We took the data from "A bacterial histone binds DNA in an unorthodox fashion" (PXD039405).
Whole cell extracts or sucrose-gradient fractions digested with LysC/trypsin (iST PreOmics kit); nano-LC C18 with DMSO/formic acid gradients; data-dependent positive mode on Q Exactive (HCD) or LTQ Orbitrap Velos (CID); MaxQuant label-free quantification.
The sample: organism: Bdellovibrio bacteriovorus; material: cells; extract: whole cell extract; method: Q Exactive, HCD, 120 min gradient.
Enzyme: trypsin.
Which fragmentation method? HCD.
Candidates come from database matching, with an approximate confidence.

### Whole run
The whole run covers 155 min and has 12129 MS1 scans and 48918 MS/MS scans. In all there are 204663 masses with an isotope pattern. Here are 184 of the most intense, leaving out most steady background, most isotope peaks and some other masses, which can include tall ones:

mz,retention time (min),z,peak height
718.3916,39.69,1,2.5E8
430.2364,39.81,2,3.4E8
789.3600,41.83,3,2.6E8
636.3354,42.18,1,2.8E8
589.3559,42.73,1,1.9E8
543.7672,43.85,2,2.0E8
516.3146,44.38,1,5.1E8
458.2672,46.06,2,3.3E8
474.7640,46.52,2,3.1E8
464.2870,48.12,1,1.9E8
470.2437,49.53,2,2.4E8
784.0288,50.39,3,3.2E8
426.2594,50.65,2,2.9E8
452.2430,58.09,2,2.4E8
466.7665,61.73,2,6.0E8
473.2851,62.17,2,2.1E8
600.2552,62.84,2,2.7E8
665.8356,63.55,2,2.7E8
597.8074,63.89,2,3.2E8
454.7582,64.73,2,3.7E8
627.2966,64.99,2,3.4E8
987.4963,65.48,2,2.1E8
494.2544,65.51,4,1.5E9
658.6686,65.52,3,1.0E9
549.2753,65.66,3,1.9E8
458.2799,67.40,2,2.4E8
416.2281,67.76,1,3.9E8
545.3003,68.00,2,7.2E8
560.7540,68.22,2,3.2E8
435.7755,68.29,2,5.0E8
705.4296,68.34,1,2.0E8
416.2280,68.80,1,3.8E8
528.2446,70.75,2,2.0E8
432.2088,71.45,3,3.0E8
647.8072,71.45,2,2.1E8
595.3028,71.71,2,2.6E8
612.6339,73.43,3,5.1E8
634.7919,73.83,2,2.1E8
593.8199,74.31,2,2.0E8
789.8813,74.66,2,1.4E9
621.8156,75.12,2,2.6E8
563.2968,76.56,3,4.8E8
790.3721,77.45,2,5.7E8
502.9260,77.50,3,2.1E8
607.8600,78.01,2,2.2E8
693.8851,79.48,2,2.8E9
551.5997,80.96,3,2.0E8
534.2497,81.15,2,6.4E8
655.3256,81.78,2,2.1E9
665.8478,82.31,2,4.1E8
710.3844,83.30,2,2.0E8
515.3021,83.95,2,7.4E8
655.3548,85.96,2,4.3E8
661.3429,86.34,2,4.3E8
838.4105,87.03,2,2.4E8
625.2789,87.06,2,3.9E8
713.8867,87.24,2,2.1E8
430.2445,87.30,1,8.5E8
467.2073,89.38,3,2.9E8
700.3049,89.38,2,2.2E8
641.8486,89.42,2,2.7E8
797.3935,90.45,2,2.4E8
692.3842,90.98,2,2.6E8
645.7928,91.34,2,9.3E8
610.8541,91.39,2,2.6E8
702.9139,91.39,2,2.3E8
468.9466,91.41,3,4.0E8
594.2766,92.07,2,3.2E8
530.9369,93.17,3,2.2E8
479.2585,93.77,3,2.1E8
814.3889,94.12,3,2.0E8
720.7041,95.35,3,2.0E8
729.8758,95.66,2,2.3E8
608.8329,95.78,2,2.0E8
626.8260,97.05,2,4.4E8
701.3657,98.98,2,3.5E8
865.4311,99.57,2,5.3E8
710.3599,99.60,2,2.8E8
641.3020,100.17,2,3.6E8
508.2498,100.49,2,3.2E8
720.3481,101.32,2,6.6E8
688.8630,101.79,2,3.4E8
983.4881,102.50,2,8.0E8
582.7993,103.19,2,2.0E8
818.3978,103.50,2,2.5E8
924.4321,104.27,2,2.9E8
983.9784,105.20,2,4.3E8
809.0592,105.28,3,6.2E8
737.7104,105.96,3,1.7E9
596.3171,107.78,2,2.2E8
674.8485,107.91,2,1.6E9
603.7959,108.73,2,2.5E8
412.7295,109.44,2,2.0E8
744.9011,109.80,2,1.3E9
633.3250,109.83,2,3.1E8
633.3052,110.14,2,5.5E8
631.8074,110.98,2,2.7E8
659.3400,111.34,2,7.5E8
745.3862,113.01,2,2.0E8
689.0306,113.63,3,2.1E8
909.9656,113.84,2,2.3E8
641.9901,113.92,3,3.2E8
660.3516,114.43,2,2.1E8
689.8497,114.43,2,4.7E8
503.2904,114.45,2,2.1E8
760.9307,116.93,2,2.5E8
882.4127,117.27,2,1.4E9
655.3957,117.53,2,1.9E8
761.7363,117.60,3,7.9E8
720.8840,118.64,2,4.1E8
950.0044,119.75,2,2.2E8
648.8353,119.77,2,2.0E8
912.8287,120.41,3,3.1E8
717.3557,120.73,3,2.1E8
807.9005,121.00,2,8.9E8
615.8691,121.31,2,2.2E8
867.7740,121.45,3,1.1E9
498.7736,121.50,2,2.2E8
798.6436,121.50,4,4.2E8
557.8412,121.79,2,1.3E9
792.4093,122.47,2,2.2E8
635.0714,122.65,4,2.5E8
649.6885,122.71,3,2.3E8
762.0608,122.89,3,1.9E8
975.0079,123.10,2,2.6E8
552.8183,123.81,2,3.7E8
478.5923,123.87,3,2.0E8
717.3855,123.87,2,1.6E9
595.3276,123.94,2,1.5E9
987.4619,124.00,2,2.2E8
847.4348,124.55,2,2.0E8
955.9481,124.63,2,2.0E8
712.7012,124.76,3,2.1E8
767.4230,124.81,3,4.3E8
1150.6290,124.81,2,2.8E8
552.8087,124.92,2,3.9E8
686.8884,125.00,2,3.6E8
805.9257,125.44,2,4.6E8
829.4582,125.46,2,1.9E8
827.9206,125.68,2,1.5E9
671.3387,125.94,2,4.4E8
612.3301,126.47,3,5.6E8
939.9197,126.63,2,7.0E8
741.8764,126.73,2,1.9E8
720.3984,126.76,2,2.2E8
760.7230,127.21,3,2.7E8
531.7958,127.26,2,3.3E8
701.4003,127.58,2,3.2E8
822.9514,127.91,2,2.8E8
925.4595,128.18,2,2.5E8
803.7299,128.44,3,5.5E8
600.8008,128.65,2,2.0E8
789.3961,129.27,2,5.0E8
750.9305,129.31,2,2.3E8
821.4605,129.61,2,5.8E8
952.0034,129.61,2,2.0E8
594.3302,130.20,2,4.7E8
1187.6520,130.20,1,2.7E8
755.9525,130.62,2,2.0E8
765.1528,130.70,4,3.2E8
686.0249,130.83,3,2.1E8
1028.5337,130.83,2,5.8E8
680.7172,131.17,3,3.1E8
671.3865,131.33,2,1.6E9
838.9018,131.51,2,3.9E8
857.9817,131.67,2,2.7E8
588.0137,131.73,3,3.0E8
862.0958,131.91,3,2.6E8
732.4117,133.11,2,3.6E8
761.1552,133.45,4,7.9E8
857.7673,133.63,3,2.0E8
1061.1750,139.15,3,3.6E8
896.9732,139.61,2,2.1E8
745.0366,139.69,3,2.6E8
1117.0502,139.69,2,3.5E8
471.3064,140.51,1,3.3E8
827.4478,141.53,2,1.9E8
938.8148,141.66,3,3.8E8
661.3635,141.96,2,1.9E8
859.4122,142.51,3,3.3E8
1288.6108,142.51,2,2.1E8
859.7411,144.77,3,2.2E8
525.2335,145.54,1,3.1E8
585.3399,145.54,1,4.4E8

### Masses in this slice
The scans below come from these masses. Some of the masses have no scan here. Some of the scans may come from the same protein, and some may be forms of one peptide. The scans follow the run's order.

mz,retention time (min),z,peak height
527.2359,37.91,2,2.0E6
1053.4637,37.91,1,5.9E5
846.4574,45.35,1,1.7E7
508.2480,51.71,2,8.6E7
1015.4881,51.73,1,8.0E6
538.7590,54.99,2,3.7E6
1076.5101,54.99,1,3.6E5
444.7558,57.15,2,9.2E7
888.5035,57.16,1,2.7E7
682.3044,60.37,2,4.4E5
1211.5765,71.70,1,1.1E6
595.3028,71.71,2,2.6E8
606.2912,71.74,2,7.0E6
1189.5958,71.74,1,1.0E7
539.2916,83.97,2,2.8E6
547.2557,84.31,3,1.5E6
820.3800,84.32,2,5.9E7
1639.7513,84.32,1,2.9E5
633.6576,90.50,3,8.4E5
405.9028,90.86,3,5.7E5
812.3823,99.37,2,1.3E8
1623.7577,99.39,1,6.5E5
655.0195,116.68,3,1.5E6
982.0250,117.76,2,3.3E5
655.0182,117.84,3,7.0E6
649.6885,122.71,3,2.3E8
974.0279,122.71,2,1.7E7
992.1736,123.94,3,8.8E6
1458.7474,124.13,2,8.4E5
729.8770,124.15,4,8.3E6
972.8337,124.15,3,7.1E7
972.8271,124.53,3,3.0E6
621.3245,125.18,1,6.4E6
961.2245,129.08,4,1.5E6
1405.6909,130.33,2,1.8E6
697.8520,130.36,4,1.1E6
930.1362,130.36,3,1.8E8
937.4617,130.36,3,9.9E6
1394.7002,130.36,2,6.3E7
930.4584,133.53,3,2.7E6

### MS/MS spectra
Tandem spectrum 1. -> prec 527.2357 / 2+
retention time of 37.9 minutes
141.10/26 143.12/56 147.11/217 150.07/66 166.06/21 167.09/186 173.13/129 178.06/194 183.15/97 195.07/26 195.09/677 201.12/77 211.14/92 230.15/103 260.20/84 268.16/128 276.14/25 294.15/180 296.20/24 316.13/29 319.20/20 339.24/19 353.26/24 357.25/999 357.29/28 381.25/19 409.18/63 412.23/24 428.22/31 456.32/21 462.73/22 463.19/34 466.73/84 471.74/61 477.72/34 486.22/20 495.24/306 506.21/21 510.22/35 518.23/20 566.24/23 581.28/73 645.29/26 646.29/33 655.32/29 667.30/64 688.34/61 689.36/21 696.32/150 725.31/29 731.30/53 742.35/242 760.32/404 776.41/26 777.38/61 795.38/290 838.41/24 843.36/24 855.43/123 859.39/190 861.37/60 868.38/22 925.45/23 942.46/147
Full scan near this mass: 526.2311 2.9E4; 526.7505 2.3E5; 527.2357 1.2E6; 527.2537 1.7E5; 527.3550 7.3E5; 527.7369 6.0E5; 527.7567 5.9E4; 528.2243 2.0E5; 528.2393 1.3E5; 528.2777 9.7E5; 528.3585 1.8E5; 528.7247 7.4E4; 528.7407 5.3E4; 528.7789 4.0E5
Match: GHVDLTDM[Oxidation]K plus a sodium ion in place of a proton (+21.982 Da), site not determined
Probability: 90%
Other candidates: none
Labelled peaks: 147.11 (y1), 167.09 (a2), 195.09 (b2), 230.15 (y2-64), 276.14 (b3-18), 294.15 (b3), 409.18 (y3), 495.24 (parent-64(2+)), 510.22 (y4), 518.23 (parent-18(2+)), 645.29 (b6), 696.32 (y6-64), 760.32 (b7), 795.38 (y7-64), 843.36 (b8-64), 859.39 (y7)

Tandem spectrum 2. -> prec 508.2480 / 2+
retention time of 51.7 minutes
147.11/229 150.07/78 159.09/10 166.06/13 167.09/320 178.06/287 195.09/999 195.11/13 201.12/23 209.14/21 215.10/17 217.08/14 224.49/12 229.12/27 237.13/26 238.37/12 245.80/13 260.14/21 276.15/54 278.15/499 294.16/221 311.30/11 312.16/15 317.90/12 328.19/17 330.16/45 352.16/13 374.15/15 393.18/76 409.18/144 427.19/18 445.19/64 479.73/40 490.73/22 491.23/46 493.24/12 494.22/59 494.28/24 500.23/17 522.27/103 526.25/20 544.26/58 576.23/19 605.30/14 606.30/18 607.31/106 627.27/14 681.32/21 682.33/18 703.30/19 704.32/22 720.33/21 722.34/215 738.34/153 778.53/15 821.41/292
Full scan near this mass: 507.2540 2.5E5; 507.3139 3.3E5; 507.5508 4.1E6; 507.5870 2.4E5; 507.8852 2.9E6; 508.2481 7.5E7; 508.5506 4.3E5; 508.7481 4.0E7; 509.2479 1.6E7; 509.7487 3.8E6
Compared with scan 1, this peptide measures about 37.98 Da lighter. Recurring here: that scan's b2, b3 and y1. Shifted by that mass: that scan's y7 to 821.41.
Match: GHVDLTDMK
Probability: 99%
Other candidates: none
Labelled peaks: 147.11 (y1), 167.09 (a2), 195.09 (b2), 201.12 (int DL-28), 209.14 (int HV-28), 215.10 (int VD), 217.08 (int TD), 229.12 (int DL), 237.13 (int HV), 260.14 (y2-18), 276.15 (b3-18), 278.15 (y2), 294.16 (b3), 312.16 (b6(2+)), 328.19 (int VDL), 330.16 (int DLT), 352.16 (int HVD), 393.18 (y3), 409.18 (b4), 445.19 (int DLTD), 479.73 (y8(2+)), 494.22 (y4), 522.27 (b5), 605.30 (b6-18), 607.31 (y5), 720.33 (b7-18), 722.34 (y6), 738.34 (b7), 821.41 (y7)

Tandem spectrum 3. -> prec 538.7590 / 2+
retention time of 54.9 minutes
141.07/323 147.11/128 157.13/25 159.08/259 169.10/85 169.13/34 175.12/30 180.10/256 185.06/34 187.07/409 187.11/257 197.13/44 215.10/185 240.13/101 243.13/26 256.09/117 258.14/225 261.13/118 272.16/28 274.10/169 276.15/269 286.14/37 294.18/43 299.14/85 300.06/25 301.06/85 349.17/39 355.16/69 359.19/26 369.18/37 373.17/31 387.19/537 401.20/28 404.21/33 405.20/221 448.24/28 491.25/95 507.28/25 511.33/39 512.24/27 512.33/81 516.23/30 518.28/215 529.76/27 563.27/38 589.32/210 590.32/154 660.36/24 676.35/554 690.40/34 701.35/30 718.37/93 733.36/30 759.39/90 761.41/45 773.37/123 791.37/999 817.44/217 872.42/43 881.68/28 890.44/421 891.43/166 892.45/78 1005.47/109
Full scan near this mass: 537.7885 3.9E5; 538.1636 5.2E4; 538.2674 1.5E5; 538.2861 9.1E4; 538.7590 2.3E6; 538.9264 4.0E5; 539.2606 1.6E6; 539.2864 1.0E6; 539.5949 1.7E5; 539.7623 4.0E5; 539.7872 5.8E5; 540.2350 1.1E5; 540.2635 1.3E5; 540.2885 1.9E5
Match: ADVDSAIEEK
Probability: 99%
Other candidates: none
Labelled peaks: 147.11 (y1), 159.08 (a2), 187.07 (b2), 187.11 (int DV-28), 215.10 (int DV), 243.13 (int IE), 256.09 (int DSA-18), 258.14 (a3), 272.16 (int SAI), 274.10 (int DSA), 276.15 (y2), 286.14 (b3), 373.17 (int VDSA), 387.19 (y3-18), 401.20 (int SAIE), 405.20 (y3), 518.28 (y4), 589.32 (y5), 676.35 (y6), 773.37 (y7-18), 791.37 (y7), 872.42 (y8-18), 890.44 (y8), 1005.47 (y9)

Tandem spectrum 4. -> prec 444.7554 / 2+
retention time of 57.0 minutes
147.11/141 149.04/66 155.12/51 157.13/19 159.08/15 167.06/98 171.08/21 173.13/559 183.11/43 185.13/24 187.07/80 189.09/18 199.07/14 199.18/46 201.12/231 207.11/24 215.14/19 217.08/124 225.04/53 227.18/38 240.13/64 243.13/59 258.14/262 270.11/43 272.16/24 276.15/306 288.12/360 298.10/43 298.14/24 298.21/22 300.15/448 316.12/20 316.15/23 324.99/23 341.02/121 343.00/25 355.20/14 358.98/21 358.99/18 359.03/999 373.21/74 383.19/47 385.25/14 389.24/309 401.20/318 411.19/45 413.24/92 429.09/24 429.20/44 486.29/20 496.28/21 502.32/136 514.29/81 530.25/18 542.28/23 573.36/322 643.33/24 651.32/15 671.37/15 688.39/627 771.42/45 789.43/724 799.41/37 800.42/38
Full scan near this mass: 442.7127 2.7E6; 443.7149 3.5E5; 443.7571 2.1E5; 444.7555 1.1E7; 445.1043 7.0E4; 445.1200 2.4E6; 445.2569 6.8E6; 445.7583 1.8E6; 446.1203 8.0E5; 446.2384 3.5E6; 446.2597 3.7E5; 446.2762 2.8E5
Match: VTDALIEK
Probability: 99%
Other candidates: none
Labelled peaks: 147.11 (y1), 157.13 (int AL-28), 159.08 (int DA-28), 173.13 (a2), 183.11 (b2-18), 185.13 (int AL), 187.07 (int DA), 189.09 (int TD-28), 199.07 (int TD-18), 199.18 (int LI-28), 201.12 (b2), 215.14 (int IE-28), 217.08 (int TD), 227.18 (int LI), 243.13 (int IE), 258.14 (y2-18), 270.11 (int TDA-18), 276.15 (y2), 288.12 (int TDA), 298.14 (b3-18), 298.21 (int ALI), 300.15 (int DAL), 316.15 (b3), 389.24 (y3), 401.20 (int TDAL), 413.24 (int DALI), 502.32 (y4), 573.36 (y5), 688.39 (y6), 771.42 (y7-18), 789.43 (y7)

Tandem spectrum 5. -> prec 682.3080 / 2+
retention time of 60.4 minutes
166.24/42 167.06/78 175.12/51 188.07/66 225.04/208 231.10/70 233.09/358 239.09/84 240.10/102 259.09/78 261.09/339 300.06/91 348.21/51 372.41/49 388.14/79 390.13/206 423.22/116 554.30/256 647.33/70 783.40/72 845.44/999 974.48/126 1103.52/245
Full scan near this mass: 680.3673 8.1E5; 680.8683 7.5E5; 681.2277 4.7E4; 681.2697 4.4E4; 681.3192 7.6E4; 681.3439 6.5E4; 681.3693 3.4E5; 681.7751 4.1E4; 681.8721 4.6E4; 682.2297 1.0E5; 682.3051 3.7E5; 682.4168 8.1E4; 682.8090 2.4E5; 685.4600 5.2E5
Match: MEEEPTTEEIR
Probability: 99%
Other candidates: none
Labelled peaks: 175.12 (y1), 231.10 (int TE), 233.09 (a2), 259.09 (int EE), 261.09 (b2), 388.14 (int EEE), 390.13 (b3), 423.22 (y7(2+)), 647.33 (y5), 845.44 (y7), 974.48 (y8), 1103.52 (y9)

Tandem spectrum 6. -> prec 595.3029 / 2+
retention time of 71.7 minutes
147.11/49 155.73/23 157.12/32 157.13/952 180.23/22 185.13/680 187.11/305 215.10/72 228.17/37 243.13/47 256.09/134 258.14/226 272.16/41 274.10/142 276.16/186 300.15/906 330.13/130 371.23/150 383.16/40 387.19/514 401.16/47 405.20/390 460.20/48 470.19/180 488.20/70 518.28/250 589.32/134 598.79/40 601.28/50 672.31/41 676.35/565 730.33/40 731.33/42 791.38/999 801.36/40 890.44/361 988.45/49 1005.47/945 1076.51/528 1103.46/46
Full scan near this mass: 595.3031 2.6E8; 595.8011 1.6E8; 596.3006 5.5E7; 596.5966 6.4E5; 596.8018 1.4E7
Compared with scan 3, the neutral mass is about 113.09 Da heavier. Recurring here: scan 3's y2, y3, y4, y5, y6, y7, y8 and y9. Moved by the same mass: that scan's b2 to 300.15 (b3 here).
Match: LADVDSAIEEK
Probability: 99%
Other candidates: none
Labelled peaks: 147.11 (y1), 157.13 (a2), 185.13 (b2), 187.11 (int DV-28), 215.10 (int DV), 243.13 (int IE), 256.09 (int DSA-18), 258.14 (y2-18), 272.16 (a3), 274.10 (int DSA), 276.16 (y2), 300.15 (b3), 330.13 (int DVD), 387.19 (y3-18), 401.16 (int ADVD), 405.20 (y3), 518.28 (y4), 589.32 (y5), 601.28 (b6), 672.31 (b7), 676.35 (y6), 791.38 (y7), 890.44 (y8), 988.45 (y9-17), 1005.47 (y9), 1076.51 (y10)

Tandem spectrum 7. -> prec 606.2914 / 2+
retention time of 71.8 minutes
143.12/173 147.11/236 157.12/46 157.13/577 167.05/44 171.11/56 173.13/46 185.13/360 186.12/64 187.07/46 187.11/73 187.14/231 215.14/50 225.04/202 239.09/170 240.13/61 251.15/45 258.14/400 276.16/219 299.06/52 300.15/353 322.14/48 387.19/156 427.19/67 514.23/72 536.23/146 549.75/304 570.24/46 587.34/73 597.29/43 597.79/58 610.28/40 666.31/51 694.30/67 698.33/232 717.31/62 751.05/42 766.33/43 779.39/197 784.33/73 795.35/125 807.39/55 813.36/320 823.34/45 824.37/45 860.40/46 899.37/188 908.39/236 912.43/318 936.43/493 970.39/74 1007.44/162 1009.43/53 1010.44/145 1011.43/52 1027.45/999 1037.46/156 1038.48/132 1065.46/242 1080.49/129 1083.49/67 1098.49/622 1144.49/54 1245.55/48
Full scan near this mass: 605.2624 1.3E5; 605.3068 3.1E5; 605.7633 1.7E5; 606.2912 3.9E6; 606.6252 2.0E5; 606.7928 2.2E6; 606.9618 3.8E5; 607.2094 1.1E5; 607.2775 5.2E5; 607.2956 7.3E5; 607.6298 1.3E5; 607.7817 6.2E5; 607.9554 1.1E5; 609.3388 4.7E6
Compared with scan 6, the neutral mass is about 21.98 Da heavier. Recurring here: scan 6's b2, b3, y1 and y2. Moved by the same mass: that scan's b7 to 694.30, y7 to 813.36, y8 to 912.43, y9 to 1027.45, y10 to 1098.49.
Match: LADVDSAIEEK with a sodium ion in place of a proton (+21.982 Da); the site is not settled
Probability: 90%
Other candidates: none
Labelled peaks: 147.11 (y1), 157.13 (a2), 185.13 (b2), 187.07 (int AD), 258.14 (y2-18), 276.16 (y2), 300.15 (b3), 387.19 (y3-18), 514.23 (y9(2+)), 536.23 (b5), 549.75 (y10(2+)), 597.29 (parent-18(2+)), 597.79 (parent-18(2+) isotope), 666.31 (a7), 694.30 (b7), 779.39 (a8), 795.35 (y7-18), 807.39 (b8), 813.36 (y7), 912.43 (y8), 936.43 (b9), 1009.43 (y9-18), 1027.45 (y9), 1065.46 (b10), 1080.49 (y10-18), 1098.49 (y10)

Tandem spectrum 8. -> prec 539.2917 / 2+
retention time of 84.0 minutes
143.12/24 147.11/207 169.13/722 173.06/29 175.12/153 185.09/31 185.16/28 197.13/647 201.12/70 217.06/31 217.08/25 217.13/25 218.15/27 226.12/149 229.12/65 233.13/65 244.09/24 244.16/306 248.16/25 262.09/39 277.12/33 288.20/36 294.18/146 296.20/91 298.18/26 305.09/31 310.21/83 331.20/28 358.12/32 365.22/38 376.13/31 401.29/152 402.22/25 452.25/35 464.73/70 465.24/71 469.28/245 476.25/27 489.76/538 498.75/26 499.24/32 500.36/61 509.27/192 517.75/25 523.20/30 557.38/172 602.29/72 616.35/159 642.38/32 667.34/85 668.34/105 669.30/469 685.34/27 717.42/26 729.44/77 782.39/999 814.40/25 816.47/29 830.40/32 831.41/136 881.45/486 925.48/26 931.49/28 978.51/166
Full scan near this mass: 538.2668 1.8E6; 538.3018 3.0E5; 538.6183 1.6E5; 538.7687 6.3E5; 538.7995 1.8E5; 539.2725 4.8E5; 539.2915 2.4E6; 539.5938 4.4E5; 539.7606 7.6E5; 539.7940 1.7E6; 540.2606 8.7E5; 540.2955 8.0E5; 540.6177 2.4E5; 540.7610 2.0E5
Match: VPVLC[Carbamidomethyl]GSAFK
Probability: 99%
Other candidates: none
Labelled peaks: 147.11 (y1), 169.13 (a2), 197.13 (b2), 294.18 (y2), 296.20 (b3), 305.09 (int C[Carbamidomethyl]GS), 310.21 (int PVL), 365.22 (y3), 376.13 (int C[Carbamidomethyl]GSA), 452.25 (y4), 489.76 (y9(2+)), 509.27 (y5), 669.30 (y6), 782.39 (y7), 881.45 (y8), 978.51 (y9)

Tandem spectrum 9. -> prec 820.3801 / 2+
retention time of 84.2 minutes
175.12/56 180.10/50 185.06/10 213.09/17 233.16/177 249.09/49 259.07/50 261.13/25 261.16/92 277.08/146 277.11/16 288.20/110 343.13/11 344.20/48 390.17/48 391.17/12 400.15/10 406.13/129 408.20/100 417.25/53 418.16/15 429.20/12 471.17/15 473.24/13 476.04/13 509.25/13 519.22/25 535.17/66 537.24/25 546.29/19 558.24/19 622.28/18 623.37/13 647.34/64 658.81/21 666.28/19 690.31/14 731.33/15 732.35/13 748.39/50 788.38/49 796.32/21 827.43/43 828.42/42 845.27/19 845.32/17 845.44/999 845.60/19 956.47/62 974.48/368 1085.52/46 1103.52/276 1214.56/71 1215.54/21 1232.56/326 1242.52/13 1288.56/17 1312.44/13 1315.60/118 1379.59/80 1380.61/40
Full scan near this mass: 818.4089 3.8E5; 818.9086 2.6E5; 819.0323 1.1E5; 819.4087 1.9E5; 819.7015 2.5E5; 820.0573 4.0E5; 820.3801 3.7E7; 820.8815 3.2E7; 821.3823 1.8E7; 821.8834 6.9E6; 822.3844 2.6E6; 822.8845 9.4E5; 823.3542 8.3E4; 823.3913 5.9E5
Compared with scan 5, this peptide measures about 276.14 Da heavier. The peaks in common include that scan's y1, y5, y7, y8 and y9. Moved by the same mass: scan 5's b2 to 537.24 (b4 here), b3 to 666.28 (b5 here).
Match: FLM[Oxidation]EEEPTTEEIR
Probability: 99%
Other candidates: none
Labelled peaks: 175.12 (y1), 233.16 (a2), 249.09 (int M[Oxidation]E-28), 259.07 (int M[Oxidation]E-18), 261.13 (int LM[Oxidation]), 261.16 (b2), 277.08 (int M[Oxidation]E), 288.20 (y2), 344.20 (b3-64), 406.13 (int M[Oxidation]EE), 408.20 (b3), 417.25 (y3), 473.24 (b4-64), 509.25 (a4), 519.22 (b4-18), 535.17 (int M[Oxidation]EEE), 537.24 (b4), 546.29 (y4), 558.24 (int PTTEE), 647.34 (y5), 666.28 (b5), 690.31 (y11(2+)), 731.33 (b6-64), 748.39 (y6), 788.38 (parent-64(2+)), 827.43 (y7-18), 828.42 (y7-17), 845.44 (y7), 956.47 (y8-18), 974.48 (y8), 1085.52 (y9-18), 1103.52 (y9), 1214.56 (y10-18), 1215.54 (y10-17), 1232.56 (y10), 1288.56 (b11-64), 1315.60 (y11-64), 1379.59 (y11)

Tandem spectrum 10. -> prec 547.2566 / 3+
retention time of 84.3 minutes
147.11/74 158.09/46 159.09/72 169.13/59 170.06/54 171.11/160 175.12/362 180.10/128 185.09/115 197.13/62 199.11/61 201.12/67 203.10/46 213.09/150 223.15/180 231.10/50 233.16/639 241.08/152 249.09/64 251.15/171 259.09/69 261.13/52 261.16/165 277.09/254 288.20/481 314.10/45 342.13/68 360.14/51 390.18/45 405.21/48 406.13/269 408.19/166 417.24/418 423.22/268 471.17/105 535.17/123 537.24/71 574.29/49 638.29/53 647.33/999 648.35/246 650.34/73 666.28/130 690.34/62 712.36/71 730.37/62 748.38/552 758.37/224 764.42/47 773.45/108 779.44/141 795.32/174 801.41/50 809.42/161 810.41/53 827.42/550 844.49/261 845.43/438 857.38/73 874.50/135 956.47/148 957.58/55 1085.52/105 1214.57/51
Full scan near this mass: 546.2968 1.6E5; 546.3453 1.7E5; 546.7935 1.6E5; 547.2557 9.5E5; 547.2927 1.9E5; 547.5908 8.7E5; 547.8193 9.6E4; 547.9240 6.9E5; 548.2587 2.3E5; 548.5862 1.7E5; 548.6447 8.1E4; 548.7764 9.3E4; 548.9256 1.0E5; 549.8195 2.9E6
The same neutral mass as scan 9, at another charge and at about the same time. Recurring here: scan 9's b4, b5, y1, y2, y3, y5, y6 and y7.
Match: FLM[Oxidation]EEEPTTEEIR
Probability: 99%
Other candidates: none
Labelled peaks: 158.09 (y1-17), 171.11 (int PT-28), 175.12 (y1), 185.09 (int TT-18), 199.11 (int PT), 203.10 (int TT), 213.09 (int TE-18), 231.10 (int TE), 233.16 (a2), 241.08 (int EE-18), 249.09 (int M[Oxidation]E-28), 259.09 (int EE), 261.13 (int LM[Oxidation]), 261.16 (b2), 277.09 (int M[Oxidation]E), 288.20 (y2), 342.13 (int TEE-18), 360.14 (int TEE), 406.13 (int M[Oxidation]EE), 408.19 (b3), 417.24 (y3), 423.22 (y7(2+)), 535.17 (int M[Oxidation]EEE), 537.24 (b4), 638.29 (a5), 647.33 (y5), 666.28 (b5), 730.37 (y6-18), 748.38 (y6), 795.32 (b6), 827.42 (y7-18), 845.43 (y7), 956.47 (y8-18), 1085.52 (y9-18)

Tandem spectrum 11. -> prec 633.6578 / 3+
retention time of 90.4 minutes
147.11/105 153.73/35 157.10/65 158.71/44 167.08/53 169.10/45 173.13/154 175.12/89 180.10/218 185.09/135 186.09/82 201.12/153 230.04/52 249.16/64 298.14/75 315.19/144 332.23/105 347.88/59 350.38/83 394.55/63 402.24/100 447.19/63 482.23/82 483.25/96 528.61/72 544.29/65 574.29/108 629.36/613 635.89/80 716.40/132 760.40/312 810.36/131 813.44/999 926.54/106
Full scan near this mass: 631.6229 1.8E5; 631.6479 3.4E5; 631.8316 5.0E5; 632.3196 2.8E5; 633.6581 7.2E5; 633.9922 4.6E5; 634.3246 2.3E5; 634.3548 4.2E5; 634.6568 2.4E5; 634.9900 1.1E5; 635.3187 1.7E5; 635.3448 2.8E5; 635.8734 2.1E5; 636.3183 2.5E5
Match: LM[Oxidation]DAVTYYLPSPAEK[Carbamidomethyl]K
Probability: 75%
Other candidates: none
Labelled peaks: 147.11 (y1), 157.10 (int PS-28), 167.08 (int PS-18), 169.10 (int PA), 173.13 (int VT-28), 185.09 (int PS), 201.12 (int VT), 298.14 (int PAE), 315.19 (y5(2+)), 332.23 (y2), 447.19 (b4), 629.36 (y5), 716.40 (y6), 810.36 (b7), 813.44 (y7), 926.54 (y8)

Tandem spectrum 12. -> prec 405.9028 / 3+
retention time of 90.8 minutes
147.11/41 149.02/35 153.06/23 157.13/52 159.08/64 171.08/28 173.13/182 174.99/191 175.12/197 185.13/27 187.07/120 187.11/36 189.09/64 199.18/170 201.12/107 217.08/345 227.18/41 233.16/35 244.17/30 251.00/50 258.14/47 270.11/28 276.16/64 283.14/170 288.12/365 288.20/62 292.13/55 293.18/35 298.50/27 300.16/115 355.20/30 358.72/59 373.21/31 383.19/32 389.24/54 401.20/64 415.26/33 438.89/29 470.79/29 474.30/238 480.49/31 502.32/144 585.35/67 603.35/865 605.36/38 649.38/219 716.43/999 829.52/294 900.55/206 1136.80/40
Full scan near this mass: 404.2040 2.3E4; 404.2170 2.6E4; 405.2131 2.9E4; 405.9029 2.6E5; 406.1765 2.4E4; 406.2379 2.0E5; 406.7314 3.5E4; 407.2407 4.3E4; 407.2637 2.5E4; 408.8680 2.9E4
Against scan 4, this peptide measures about 327.19 Da heavier. Shared peaks include that scan's b2. Moved by the same mass: scan 4's y1 to 474.30 (y3 here), y2 to 603.35 (y4 here), y3 to 716.43 (y5 here), y4 to 829.52 (y6 here), y5 to 900.55 (y7 here).
Match: VTDALIEK[Carboxymethyl]LR
Probability: 75%
Other candidates: none
Labelled peaks: 157.13 (int AL-28), 159.08 (int DA-28), 173.13 (a2), 175.12 (y1), 185.13 (int AL), 187.07 (int DA), 189.09 (int TD-28), 199.18 (int LI-28), 201.12 (b2), 217.08 (int TD), 227.18 (int LI), 270.11 (int TDA-18), 288.12 (int TDA), 288.20 (y2), 300.16 (int DAL), 358.72 (y5(2+)), 401.20 (int TDAL), 415.26 (y6(2+)), 474.30 (y3), 603.35 (y4), 716.43 (y5), 829.52 (y6), 900.55 (y7)

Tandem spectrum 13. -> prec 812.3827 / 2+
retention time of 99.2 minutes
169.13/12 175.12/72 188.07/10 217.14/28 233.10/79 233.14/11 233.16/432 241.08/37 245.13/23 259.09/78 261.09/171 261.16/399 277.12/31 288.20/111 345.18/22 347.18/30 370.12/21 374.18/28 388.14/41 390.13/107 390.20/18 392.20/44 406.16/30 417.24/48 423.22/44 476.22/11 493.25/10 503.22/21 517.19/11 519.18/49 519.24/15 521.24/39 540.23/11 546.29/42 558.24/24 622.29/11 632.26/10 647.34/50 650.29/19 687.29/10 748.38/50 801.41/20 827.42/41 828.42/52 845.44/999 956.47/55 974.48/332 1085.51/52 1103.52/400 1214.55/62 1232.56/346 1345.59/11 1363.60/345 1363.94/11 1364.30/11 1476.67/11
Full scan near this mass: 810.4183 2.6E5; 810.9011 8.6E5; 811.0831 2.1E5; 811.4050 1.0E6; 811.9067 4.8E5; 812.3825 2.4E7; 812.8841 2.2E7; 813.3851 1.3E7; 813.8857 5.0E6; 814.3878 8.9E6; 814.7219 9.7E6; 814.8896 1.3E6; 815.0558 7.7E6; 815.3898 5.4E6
Against scan 9, this peptide measures about 15.99 Da lighter. Shared peaks include scan 9's y3, y4, y5, y6, y7, y8, y9 and y10. Shifted by that mass: scan 9's b3 to 392.20, b4 to 521.24, b5 to 650.29, y11 to 1363.60.
Match: FLMEEEPTTEEIR
Probability: 99%
Other candidates: none
Labelled peaks: 175.12 (y1), 217.14 (int LM-28), 233.10 (int ME-28), 233.16 (a2), 241.08 (int EE-18), 245.13 (int LM), 259.09 (int EE), 261.09 (int ME), 261.16 (b2), 288.20 (y2), 370.12 (int EEE-18), 374.18 (int LME), 388.14 (int EEE), 390.13 (int MEE), 392.20 (b3), 417.24 (y3), 423.22 (y7(2+)), 493.25 (a4), 519.18 (int MEEE), 521.24 (b4), 546.29 (y4), 558.24 (int PTTEE), 622.29 (a5), 647.34 (y5), 650.29 (b5), 748.38 (y6), 827.42 (y7-18), 828.42 (y7-17), 845.44 (y7), 956.47 (y8-18), 974.48 (y8), 1085.51 (y9-18), 1103.52 (y9), 1214.55 (y10-18), 1232.56 (y10), 1345.59 (y11-18), 1363.60 (y11)

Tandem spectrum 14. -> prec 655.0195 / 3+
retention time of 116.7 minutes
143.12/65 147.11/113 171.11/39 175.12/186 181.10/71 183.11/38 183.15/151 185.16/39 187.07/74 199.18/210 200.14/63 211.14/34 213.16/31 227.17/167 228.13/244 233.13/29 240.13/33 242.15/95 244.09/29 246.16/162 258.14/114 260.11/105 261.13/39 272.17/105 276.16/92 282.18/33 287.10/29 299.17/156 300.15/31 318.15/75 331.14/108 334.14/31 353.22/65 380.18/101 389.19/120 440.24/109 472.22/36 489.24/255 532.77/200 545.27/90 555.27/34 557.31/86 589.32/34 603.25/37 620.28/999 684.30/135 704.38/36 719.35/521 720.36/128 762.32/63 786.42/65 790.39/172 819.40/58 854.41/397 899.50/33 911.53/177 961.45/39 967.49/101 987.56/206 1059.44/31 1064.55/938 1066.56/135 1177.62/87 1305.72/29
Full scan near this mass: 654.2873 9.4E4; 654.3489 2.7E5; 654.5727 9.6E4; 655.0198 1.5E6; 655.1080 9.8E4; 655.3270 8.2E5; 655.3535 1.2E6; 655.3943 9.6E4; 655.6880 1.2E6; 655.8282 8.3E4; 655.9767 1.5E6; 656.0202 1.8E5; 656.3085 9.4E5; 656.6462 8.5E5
Match: LNAVM[Oxidation]IQIPIGLEDQHR
Probability: 99%
Other candidates: none
Labelled peaks: 175.12 (y1), 200.14 (a2), 228.13 (b2), 299.17 (b3), 300.15 (int GLE), 318.15 (int AVM[Oxidation]), 334.14 (y5-17(2+)), 389.19 (int M[Oxidation]IQ), 440.24 (y3), 532.77 (y9(2+)), 545.27 (b5), 555.27 (y4), 589.32 (y10(2+)), 684.30 (y5), 786.42 (b7), 854.41 (y7), 899.50 (b8), 967.49 (y8), 1064.55 (y9), 1177.62 (y10)

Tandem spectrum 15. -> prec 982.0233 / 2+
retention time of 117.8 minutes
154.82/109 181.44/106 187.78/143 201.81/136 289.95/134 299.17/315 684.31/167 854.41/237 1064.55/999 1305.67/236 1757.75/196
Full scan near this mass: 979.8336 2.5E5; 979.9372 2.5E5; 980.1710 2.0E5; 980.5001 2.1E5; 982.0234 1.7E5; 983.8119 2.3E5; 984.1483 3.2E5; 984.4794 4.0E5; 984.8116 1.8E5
The same neutral mass as scan 14, at another charge. Shared peaks include that scan's b3, y5, y7 and y9.
Match: LNAVM[Oxidation]IQIPIGLEDQHR
Probability: 90%
Other candidates: none
Labelled peaks: 299.17 (b3), 684.31 (y5), 854.41 (y7), 1064.55 (y9), 1305.67 (y11)

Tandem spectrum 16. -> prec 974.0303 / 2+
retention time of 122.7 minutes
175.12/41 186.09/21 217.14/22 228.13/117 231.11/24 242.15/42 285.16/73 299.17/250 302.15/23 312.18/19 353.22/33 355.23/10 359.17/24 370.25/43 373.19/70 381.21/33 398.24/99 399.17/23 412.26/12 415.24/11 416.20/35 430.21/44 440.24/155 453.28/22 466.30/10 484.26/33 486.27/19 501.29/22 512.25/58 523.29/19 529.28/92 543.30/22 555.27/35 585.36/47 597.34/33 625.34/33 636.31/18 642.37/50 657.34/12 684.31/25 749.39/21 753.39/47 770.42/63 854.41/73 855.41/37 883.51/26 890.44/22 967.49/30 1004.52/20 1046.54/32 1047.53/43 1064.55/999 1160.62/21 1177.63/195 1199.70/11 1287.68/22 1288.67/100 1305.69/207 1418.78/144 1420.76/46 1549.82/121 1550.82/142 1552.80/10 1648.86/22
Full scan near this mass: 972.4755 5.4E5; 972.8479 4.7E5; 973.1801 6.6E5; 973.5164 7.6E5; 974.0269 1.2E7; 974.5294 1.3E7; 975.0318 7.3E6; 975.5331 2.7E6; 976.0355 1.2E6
Against scan 15, the neutral mass is about 15.99 Da lighter. Shared peaks include scan 15's b3, y5, y7, y9 and y11.
Match: LNAVMIQIPIGLEDQHR
Probability: 99%
Other candidates: none
Labelled peaks: 175.12 (y1), 186.09 (int NA), 228.13 (b2), 231.11 (int VM), 242.15 (int IQ), 285.16 (int NAV), 299.17 (b3), 302.15 (int AVM), 312.18 (y2), 355.23 (int IQI), 370.25 (a4), 373.19 (int MIQ), 381.21 (b4-17), 398.24 (b4), 415.24 (int AVMI), 416.20 (int NAVM), 440.24 (y3), 486.27 (int MIQI), 501.29 (a5), 512.25 (b5-17), 529.28 (b5), 555.27 (y4), 625.34 (b6-17), 642.37 (b6), 684.31 (y5), 753.39 (b7-17), 770.42 (b7), 854.41 (y7), 883.51 (b8), 967.49 (y8), 1046.54 (y9-18), 1047.53 (y9-17), 1064.55 (y9), 1177.63 (y10), 1287.68 (y11-18), 1288.67 (y11-17), 1305.69 (y11), 1418.78 (y12), 1549.82 (y13), 1550.82 (y13 isotope)

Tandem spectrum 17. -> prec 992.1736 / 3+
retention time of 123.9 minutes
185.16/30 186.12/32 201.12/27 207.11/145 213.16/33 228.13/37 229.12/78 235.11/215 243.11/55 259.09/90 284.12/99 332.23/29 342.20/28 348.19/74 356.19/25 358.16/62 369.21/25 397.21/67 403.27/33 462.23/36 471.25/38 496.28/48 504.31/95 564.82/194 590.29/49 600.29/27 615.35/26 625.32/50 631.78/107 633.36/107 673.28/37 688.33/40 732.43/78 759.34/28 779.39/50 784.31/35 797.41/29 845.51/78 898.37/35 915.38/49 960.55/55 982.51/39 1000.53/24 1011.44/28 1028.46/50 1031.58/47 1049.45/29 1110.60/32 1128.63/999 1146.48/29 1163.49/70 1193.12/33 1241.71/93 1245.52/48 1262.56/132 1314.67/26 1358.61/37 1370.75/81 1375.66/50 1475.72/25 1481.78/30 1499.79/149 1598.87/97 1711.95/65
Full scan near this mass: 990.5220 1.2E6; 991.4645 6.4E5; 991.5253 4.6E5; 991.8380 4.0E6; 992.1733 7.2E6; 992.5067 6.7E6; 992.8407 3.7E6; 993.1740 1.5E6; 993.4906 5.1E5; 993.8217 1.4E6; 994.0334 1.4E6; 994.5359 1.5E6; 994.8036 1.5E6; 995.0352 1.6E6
Match: AYINQGESGENVLVEEIPADLVETAK[Carboxymethyl]K
Probability: 30%
Other candidates: none
Labelled peaks: 207.11 (a2), 235.11 (b2), 284.12 (int PAD), 342.20 (int LVE), 348.19 (b3), 356.19 (int INQ), 358.16 (int VEE), 397.21 (int IPAD), 462.23 (b4), 471.25 (int LVEE), 496.28 (int PADLV), 590.29 (b5), 625.32 (int PADLVE), 759.34 (b7-17), 1049.45 (b10), 1163.49 (b11), 1262.56 (b12), 1358.61 (b13-17), 1375.66 (b13)

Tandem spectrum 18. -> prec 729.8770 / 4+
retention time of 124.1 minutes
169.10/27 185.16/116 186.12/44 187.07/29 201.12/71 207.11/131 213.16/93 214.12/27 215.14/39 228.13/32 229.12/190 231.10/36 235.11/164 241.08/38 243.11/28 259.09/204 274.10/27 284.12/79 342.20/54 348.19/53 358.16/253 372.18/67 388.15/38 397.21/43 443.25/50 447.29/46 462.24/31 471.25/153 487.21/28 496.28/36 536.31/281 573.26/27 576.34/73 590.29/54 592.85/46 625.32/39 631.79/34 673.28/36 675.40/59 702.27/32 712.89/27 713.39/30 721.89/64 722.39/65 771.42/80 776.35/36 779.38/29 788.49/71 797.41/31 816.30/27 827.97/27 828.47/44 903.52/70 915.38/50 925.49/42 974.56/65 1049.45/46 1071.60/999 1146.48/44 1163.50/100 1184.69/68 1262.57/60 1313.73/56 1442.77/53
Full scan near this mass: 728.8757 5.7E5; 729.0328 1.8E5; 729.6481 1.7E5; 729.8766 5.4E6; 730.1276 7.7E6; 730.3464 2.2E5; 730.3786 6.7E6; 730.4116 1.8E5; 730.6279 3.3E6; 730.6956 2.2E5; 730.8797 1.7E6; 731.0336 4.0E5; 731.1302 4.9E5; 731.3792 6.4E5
Match: AYINQGESGENVLVEEIPADLVETAKK
Probability: 99%
Other candidates: none
Labelled peaks: 169.10 (int PA), 185.16 (int VL-28), 186.12 (int NV-28), 187.07 (int GE), 201.12 (int VE-28), 207.11 (a2), 213.16 (int VL), 214.12 (int NV), 228.13 (int IN), 229.12 (int VE), 231.10 (int ET), 235.11 (b2), 241.08 (int EE-18), 243.11 (int NQ), 259.09 (int EE), 274.10 (int GES), 284.12 (int PAD), 342.20 (int LVE), 348.19 (b3), 358.16 (int VEE), 372.18 (int EEI), 388.15 (int SGEN), 397.21 (int IPAD), 443.25 (y8-18(2+)), 447.29 (y4), 462.24 (b4), 471.25 (int LVEE), 496.28 (int PADLV), 536.31 (y10(2+)), 573.26 (b5-17), 576.34 (y5), 590.29 (b5), 592.85 (y11(2+)), 625.32 (int PADLVE), 675.40 (y6), 712.89 (y13-18(2+)), 713.39 (y13-18(2+) isotope), 721.89 (y13(2+)), 722.39 (y13(2+) isotope), 771.42 (y14(2+)), 776.35 (b7), 788.49 (y7), 827.97 (y15(2+)), 828.47 (y15(2+) isotope), 974.56 (y9), 1049.45 (b10), 1071.60 (y10), 1163.50 (b11), 1184.69 (y11), 1262.57 (b12), 1313.73 (y12), 1442.77 (y13)

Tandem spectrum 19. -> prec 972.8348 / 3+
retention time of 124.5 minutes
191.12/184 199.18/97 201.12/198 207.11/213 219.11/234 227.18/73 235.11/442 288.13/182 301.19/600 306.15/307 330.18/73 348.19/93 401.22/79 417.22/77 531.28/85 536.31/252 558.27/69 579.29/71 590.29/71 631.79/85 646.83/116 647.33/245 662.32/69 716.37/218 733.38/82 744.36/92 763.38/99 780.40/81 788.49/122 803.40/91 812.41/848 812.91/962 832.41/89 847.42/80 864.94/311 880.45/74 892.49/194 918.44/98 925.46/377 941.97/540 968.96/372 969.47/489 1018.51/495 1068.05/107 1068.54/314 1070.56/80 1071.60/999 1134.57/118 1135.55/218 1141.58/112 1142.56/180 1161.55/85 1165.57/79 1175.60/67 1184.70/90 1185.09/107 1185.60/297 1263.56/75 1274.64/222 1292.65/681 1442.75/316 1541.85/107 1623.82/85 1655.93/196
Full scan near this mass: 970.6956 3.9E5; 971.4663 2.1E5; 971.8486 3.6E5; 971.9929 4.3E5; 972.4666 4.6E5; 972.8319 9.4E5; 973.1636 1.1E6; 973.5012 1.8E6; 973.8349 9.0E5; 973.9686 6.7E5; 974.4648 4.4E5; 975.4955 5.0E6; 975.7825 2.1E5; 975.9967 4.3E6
Same neutral mass as scan 18, at another charge and at about the same time. Recurring here: scan 18's b2, b3, b5, y7, y10, y10(2+), y11 and y13.
Match: AYINQGESGENVLVEEIPADLVETAKK
Probability: 90%
Other candidates: none
Labelled peaks: 207.11 (a2), 235.11 (b2), 330.18 (b3-18), 348.19 (b3), 536.31 (y10(2+)), 590.29 (b5), 788.49 (y7), 1071.60 (y10), 1184.70 (y11), 1442.75 (y13), 1541.85 (y14)

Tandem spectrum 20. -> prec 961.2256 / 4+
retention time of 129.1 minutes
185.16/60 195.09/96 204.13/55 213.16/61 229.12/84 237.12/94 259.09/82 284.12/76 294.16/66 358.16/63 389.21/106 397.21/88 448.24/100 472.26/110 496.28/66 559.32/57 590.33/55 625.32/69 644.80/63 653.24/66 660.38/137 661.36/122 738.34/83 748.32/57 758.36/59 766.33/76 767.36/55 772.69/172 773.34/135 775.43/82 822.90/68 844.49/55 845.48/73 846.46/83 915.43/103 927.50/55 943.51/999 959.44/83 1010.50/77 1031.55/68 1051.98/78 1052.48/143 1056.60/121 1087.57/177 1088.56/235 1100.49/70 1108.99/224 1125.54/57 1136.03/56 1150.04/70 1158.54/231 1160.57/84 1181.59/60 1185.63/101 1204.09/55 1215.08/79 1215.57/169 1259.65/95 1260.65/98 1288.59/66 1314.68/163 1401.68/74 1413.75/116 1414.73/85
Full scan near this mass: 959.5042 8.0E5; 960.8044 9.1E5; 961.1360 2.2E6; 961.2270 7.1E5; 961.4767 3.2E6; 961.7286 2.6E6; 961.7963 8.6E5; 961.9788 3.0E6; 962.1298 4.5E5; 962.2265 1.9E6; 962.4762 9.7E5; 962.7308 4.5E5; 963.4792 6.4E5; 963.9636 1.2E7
Relative to scan 2, this peptide measures about 2826.39 Da heavier. The peaks in common include that scan's b2, b3 and b7.
Match: GHVDLTDMK[Carbamidomethyl]AYINQGESGENVLVEEIPADLVETAK
Probability: 70%
Other candidates: none
Labelled peaks: 185.16 (int VL-28), 195.09 (b2), 213.16 (int VL), 229.12 (int DL), 259.09 (int EE), 284.12 (int PAD), 294.16 (b3), 358.16 (int VEE), 397.21 (int IPAD), 448.24 (y4), 472.26 (y9(2+)), 496.28 (int PADLV), 625.32 (int PADLVE), 644.80 (b11(2+)), 738.34 (b7), 758.36 (b13(2+)), 772.69 (b21(3+)), 775.43 (y7), 846.46 (y8), 915.43 (b16(2+)), 943.51 (y9), 1051.98 (b19(2+)), 1052.48 (b19(2+) isotope), 1056.60 (y10), 1100.49 (b20-17(2+)), 1108.99 (b20(2+)), 1125.54 (b10), 1150.04 (b21-17(2+)), 1158.54 (b21(2+)), 1185.63 (y11), 1215.08 (b22(2+)), 1215.57 (b22(2+) isotope), 1288.59 (b11), 1314.68 (y12), 1401.68 (b12), 1413.75 (y13)

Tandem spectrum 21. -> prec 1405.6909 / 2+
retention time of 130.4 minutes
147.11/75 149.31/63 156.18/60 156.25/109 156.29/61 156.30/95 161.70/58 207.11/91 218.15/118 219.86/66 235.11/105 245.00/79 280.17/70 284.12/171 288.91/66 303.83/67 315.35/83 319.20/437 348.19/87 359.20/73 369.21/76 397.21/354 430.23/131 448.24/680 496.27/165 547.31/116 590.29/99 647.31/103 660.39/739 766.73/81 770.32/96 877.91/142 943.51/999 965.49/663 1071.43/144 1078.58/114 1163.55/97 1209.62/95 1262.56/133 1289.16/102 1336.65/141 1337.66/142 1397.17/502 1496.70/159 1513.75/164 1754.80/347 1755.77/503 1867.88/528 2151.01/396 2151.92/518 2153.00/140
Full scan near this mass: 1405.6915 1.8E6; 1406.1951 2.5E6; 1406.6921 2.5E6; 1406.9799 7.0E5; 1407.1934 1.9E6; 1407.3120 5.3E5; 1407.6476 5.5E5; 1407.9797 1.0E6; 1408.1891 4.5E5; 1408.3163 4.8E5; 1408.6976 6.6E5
Compared with scan 18, the neutral mass is about 106.11 Da lighter. Recurring here: scan 18's b2, b3 and b5.
Match: AYINQGESGENVLVEEIPADLVETAK with a sodium ion in place of a proton (+21.982 Da); the site is not settled
Probability: 90%
Other candidates: none
Labelled peaks: 147.11 (y1), 207.11 (a2), 218.15 (y2), 235.11 (b2), 284.12 (int PAD), 319.20 (y3), 348.19 (b3), 397.21 (int IPAD), 430.23 (y4-18), 448.24 (y4), 496.27 (int PADLV), 547.31 (y5), 590.29 (b5), 647.31 (b6), 660.39 (y6), 943.51 (y9), 1071.43 (b10), 1397.17 (parent-17(2+)), 1496.70 (b14), 1754.80 (b16), 1867.88 (b17), 2151.01 (b20)

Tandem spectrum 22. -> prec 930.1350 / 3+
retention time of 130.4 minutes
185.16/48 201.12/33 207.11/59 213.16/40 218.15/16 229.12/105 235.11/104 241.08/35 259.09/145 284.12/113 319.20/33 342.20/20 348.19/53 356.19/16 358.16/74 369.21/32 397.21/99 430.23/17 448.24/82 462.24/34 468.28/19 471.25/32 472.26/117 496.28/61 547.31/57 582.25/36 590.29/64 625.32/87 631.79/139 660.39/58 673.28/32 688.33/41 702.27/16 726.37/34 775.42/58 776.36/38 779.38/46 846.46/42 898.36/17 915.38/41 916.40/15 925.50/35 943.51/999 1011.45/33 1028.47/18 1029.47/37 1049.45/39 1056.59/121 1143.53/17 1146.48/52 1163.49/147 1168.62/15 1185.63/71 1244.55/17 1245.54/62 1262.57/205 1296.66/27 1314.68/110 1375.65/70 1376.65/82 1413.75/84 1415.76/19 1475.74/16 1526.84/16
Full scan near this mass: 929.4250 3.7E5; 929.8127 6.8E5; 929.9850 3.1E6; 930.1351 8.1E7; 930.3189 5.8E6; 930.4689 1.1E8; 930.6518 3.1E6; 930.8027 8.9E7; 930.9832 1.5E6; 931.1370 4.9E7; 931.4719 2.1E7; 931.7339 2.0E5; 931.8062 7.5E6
Relative to scan 21, the neutral mass is about 21.98 Da lighter. The peaks in common include that scan's b3, b5, y2, y3, y4, y5, y6 and y9. Shifted by that mass: that scan's b10 to 1049.45.
Match: AYINQGESGENVLVEEIPADLVETAK
Probability: 99%
Other candidates: none
Labelled peaks: 185.16 (int VL-28), 201.12 (y2-17), 207.11 (a2), 213.16 (int VL), 218.15 (y2), 229.12 (int VE), 235.11 (b2), 241.08 (int EE-18), 259.09 (int EE), 284.12 (int PAD), 319.20 (y3), 342.20 (int LVE), 348.19 (b3), 356.19 (int INQ), 358.16 (int VEE), 397.21 (int IPAD), 430.23 (y4-18), 448.24 (y4), 462.24 (b4), 471.25 (int LVEE), 472.26 (y9(2+)), 496.28 (int PADLV), 547.31 (y5), 590.29 (b5), 625.32 (int PADLVE), 660.39 (y6), 775.42 (y7), 776.36 (b7), 846.46 (y8), 925.50 (y9-18), 943.51 (y9), 1049.45 (b10), 1056.59 (y10), 1146.48 (b11-17), 1163.49 (b11), 1168.62 (y11-17), 1185.63 (y11), 1244.55 (b12-18), 1245.54 (b12-17), 1262.57 (b12), 1296.66 (y12-18), 1314.68 (y12), 1375.65 (b13), 1376.65 (b13 isotope), 1413.75 (y13), 1526.84 (y14)

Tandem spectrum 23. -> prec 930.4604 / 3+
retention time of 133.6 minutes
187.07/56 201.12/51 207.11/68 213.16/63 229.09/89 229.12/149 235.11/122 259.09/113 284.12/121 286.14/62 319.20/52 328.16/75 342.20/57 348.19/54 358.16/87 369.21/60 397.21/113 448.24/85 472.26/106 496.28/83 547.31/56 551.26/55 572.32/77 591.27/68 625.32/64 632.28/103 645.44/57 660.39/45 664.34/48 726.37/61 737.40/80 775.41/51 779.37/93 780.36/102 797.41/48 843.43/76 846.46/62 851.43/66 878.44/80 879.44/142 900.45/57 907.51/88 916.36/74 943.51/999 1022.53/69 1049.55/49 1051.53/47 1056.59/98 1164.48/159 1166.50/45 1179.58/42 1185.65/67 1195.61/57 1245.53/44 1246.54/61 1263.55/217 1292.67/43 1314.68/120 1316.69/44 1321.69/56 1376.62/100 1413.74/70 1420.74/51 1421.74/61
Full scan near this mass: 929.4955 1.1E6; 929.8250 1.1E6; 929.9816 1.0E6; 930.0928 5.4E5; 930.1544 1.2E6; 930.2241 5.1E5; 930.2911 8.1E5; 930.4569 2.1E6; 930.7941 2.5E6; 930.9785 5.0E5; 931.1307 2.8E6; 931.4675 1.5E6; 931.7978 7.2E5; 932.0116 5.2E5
Compared with scan 22, the neutral mass is about 0.98 Da heavier. Recurring here: scan 22's y6, y7, y8, y9, y9(2+), y10, y12 and y13. Moved by the same mass: that scan's b5 to 591.27, b11 to 1164.48, b12 to 1263.55, b13 to 1376.62.
Match: AYIN[Deamidated]QGESGENVLVEEIPADLVETAK
Probability: 65%
Other candidates: AYINQ[Deamidated]GESGENVLVEEIPADLVETAK (confidence 15%); AYINQGESGEN[Deamidated]VLVEEIPADLVETAK (confidence 10%)
Labelled peaks for the leading candidate: 187.07 (int GE), 201.12 (y2-17), 207.11 (a2), 213.16 (int VL), 229.12 (int IN[Deamidated]), 235.11 (b2), 259.09 (int EE), 284.12 (int PAD), 319.20 (y3), 342.20 (int LVE), 348.19 (b3), 358.16 (int VEE), 397.21 (int IPAD), 448.24 (y4), 472.26 (y9(2+)), 496.28 (int PADLV), 547.31 (y5), 591.27 (b5), 625.32 (int PADLVE), 660.39 (y6), 775.41 (y7), 846.46 (y8), 943.51 (y9), 1056.59 (y10), 1164.48 (b11), 1245.53 (b12-18), 1246.54 (b12-18 isotope), 1263.55 (b12), 1314.68 (y12), 1376.62 (b13), 1413.74 (y13)

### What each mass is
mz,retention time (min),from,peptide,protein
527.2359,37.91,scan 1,GHVDLTDM[Oxidation]K + a sodium ion in place of a proton (+21.982 Da) (site open),fusA2
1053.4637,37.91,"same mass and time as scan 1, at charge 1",GHVDLTDM[Oxidation]K with a sodium ion in place of a proton (+21.982 Da); the site is not settled,fusA2
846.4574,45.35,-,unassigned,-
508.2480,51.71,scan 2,GHVDLTDMK,fusA2
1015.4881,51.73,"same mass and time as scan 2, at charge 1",GHVDLTDMK,fusA2
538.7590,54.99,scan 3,ADVDSAIEEK,fusA2
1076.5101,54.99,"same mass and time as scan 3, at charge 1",ADVDSAIEEK,fusA2
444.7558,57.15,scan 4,VTDALIEK,fusA2
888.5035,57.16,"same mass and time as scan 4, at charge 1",VTDALIEK,fusA2
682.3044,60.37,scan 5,MEEEPTTEEIR,fusA2
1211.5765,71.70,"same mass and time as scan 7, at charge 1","LADVDSAIEEK and a sodium ion in place of a proton (+21.982 Da), position not fixed by the fragments",fusA2
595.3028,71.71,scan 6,LADVDSAIEEK,fusA2
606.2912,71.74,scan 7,LADVDSAIEEK with a sodium ion in place of a proton (+21.982 Da) (unlocalised),fusA2
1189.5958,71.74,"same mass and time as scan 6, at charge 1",LADVDSAIEEK,fusA2
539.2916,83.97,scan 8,VPVLC[Carbamidomethyl]GSAFK,fusA2
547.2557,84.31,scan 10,FLM[Oxidation]EEEPTTEEIR,fusA2
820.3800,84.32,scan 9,FLM[Oxidation]EEEPTTEEIR,fusA2
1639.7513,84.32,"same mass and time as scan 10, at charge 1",FLM[Oxidation]EEEPTTEEIR,fusA2
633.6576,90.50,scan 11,LM[Oxidation]DAVTYYLPSPAEK[Carbamidomethyl]K (uncertain),"fusA2, if the peptide is right"
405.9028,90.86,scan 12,VTDALIEK[Carboxymethyl]LR (uncertain),"fusA2, if the peptide is right"
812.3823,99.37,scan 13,FLMEEEPTTEEIR,fusA2
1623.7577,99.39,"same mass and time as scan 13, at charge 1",FLMEEEPTTEEIR,fusA2
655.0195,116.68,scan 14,LNAVM[Oxidation]IQIPIGLEDQHR,fusA2
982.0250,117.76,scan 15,LNAVM[Oxidation]IQIPIGLEDQHR,fusA2
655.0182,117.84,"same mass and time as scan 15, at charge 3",LNAVM[Oxidation]IQIPIGLEDQHR,fusA2
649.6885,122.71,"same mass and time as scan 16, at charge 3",LNAVMIQIPIGLEDQHR,fusA2
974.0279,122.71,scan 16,LNAVMIQIPIGLEDQHR,fusA2
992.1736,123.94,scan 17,AYINQGESGENVLVEEIPADLVETAK[Carboxymethyl]K (only a guess),"fusA2, if the peptide is right"
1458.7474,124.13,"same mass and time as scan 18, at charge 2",AYINQGESGENVLVEEIPADLVETAKK,fusA2
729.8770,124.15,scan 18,AYINQGESGENVLVEEIPADLVETAKK,fusA2
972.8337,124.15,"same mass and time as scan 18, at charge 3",AYINQGESGENVLVEEIPADLVETAKK,fusA2
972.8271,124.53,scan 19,AYINQGESGENVLVEEIPADLVETAKK,fusA2
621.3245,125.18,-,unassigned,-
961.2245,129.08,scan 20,GHVDLTDMK[Carbamidomethyl]AYINQGESGENVLVEEIPADLVETAK (uncertain),"fusA2, if the peptide is right"
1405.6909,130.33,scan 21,AYINQGESGENVLVEEIPADLVETAK with a sodium ion in place of a proton (+21.982 Da); the site is not settled,fusA2
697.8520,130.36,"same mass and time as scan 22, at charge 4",AYINQGESGENVLVEEIPADLVETAK,fusA2
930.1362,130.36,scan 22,AYINQGESGENVLVEEIPADLVETAK,fusA2
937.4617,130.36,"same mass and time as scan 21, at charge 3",AYINQGESGENVLVEEIPADLVETAK with a sodium ion in place of a proton (+21.982 Da) (unlocalised),fusA2
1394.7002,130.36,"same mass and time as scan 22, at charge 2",AYINQGESGENVLVEEIPADLVETAK,fusA2
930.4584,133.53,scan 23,AYIN[Deamidated]QGESGENVLVEEIPADLVETAK (site uncertain),fusA2

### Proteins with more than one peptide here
- Scans 1, 2, 3, 4, 5, 6, 7, 8, 9, 10, 13, 14, 15, 16, 18, 19, 21, 22 and 23: 10 peptides of Elongation factor G 2 (fusA2, Q6MP77). These scans cover residues 150-157, 160-212, 221-244 and 257-266 of its 702 residues. Scans 11, 12, 17 and 20 may belong here too.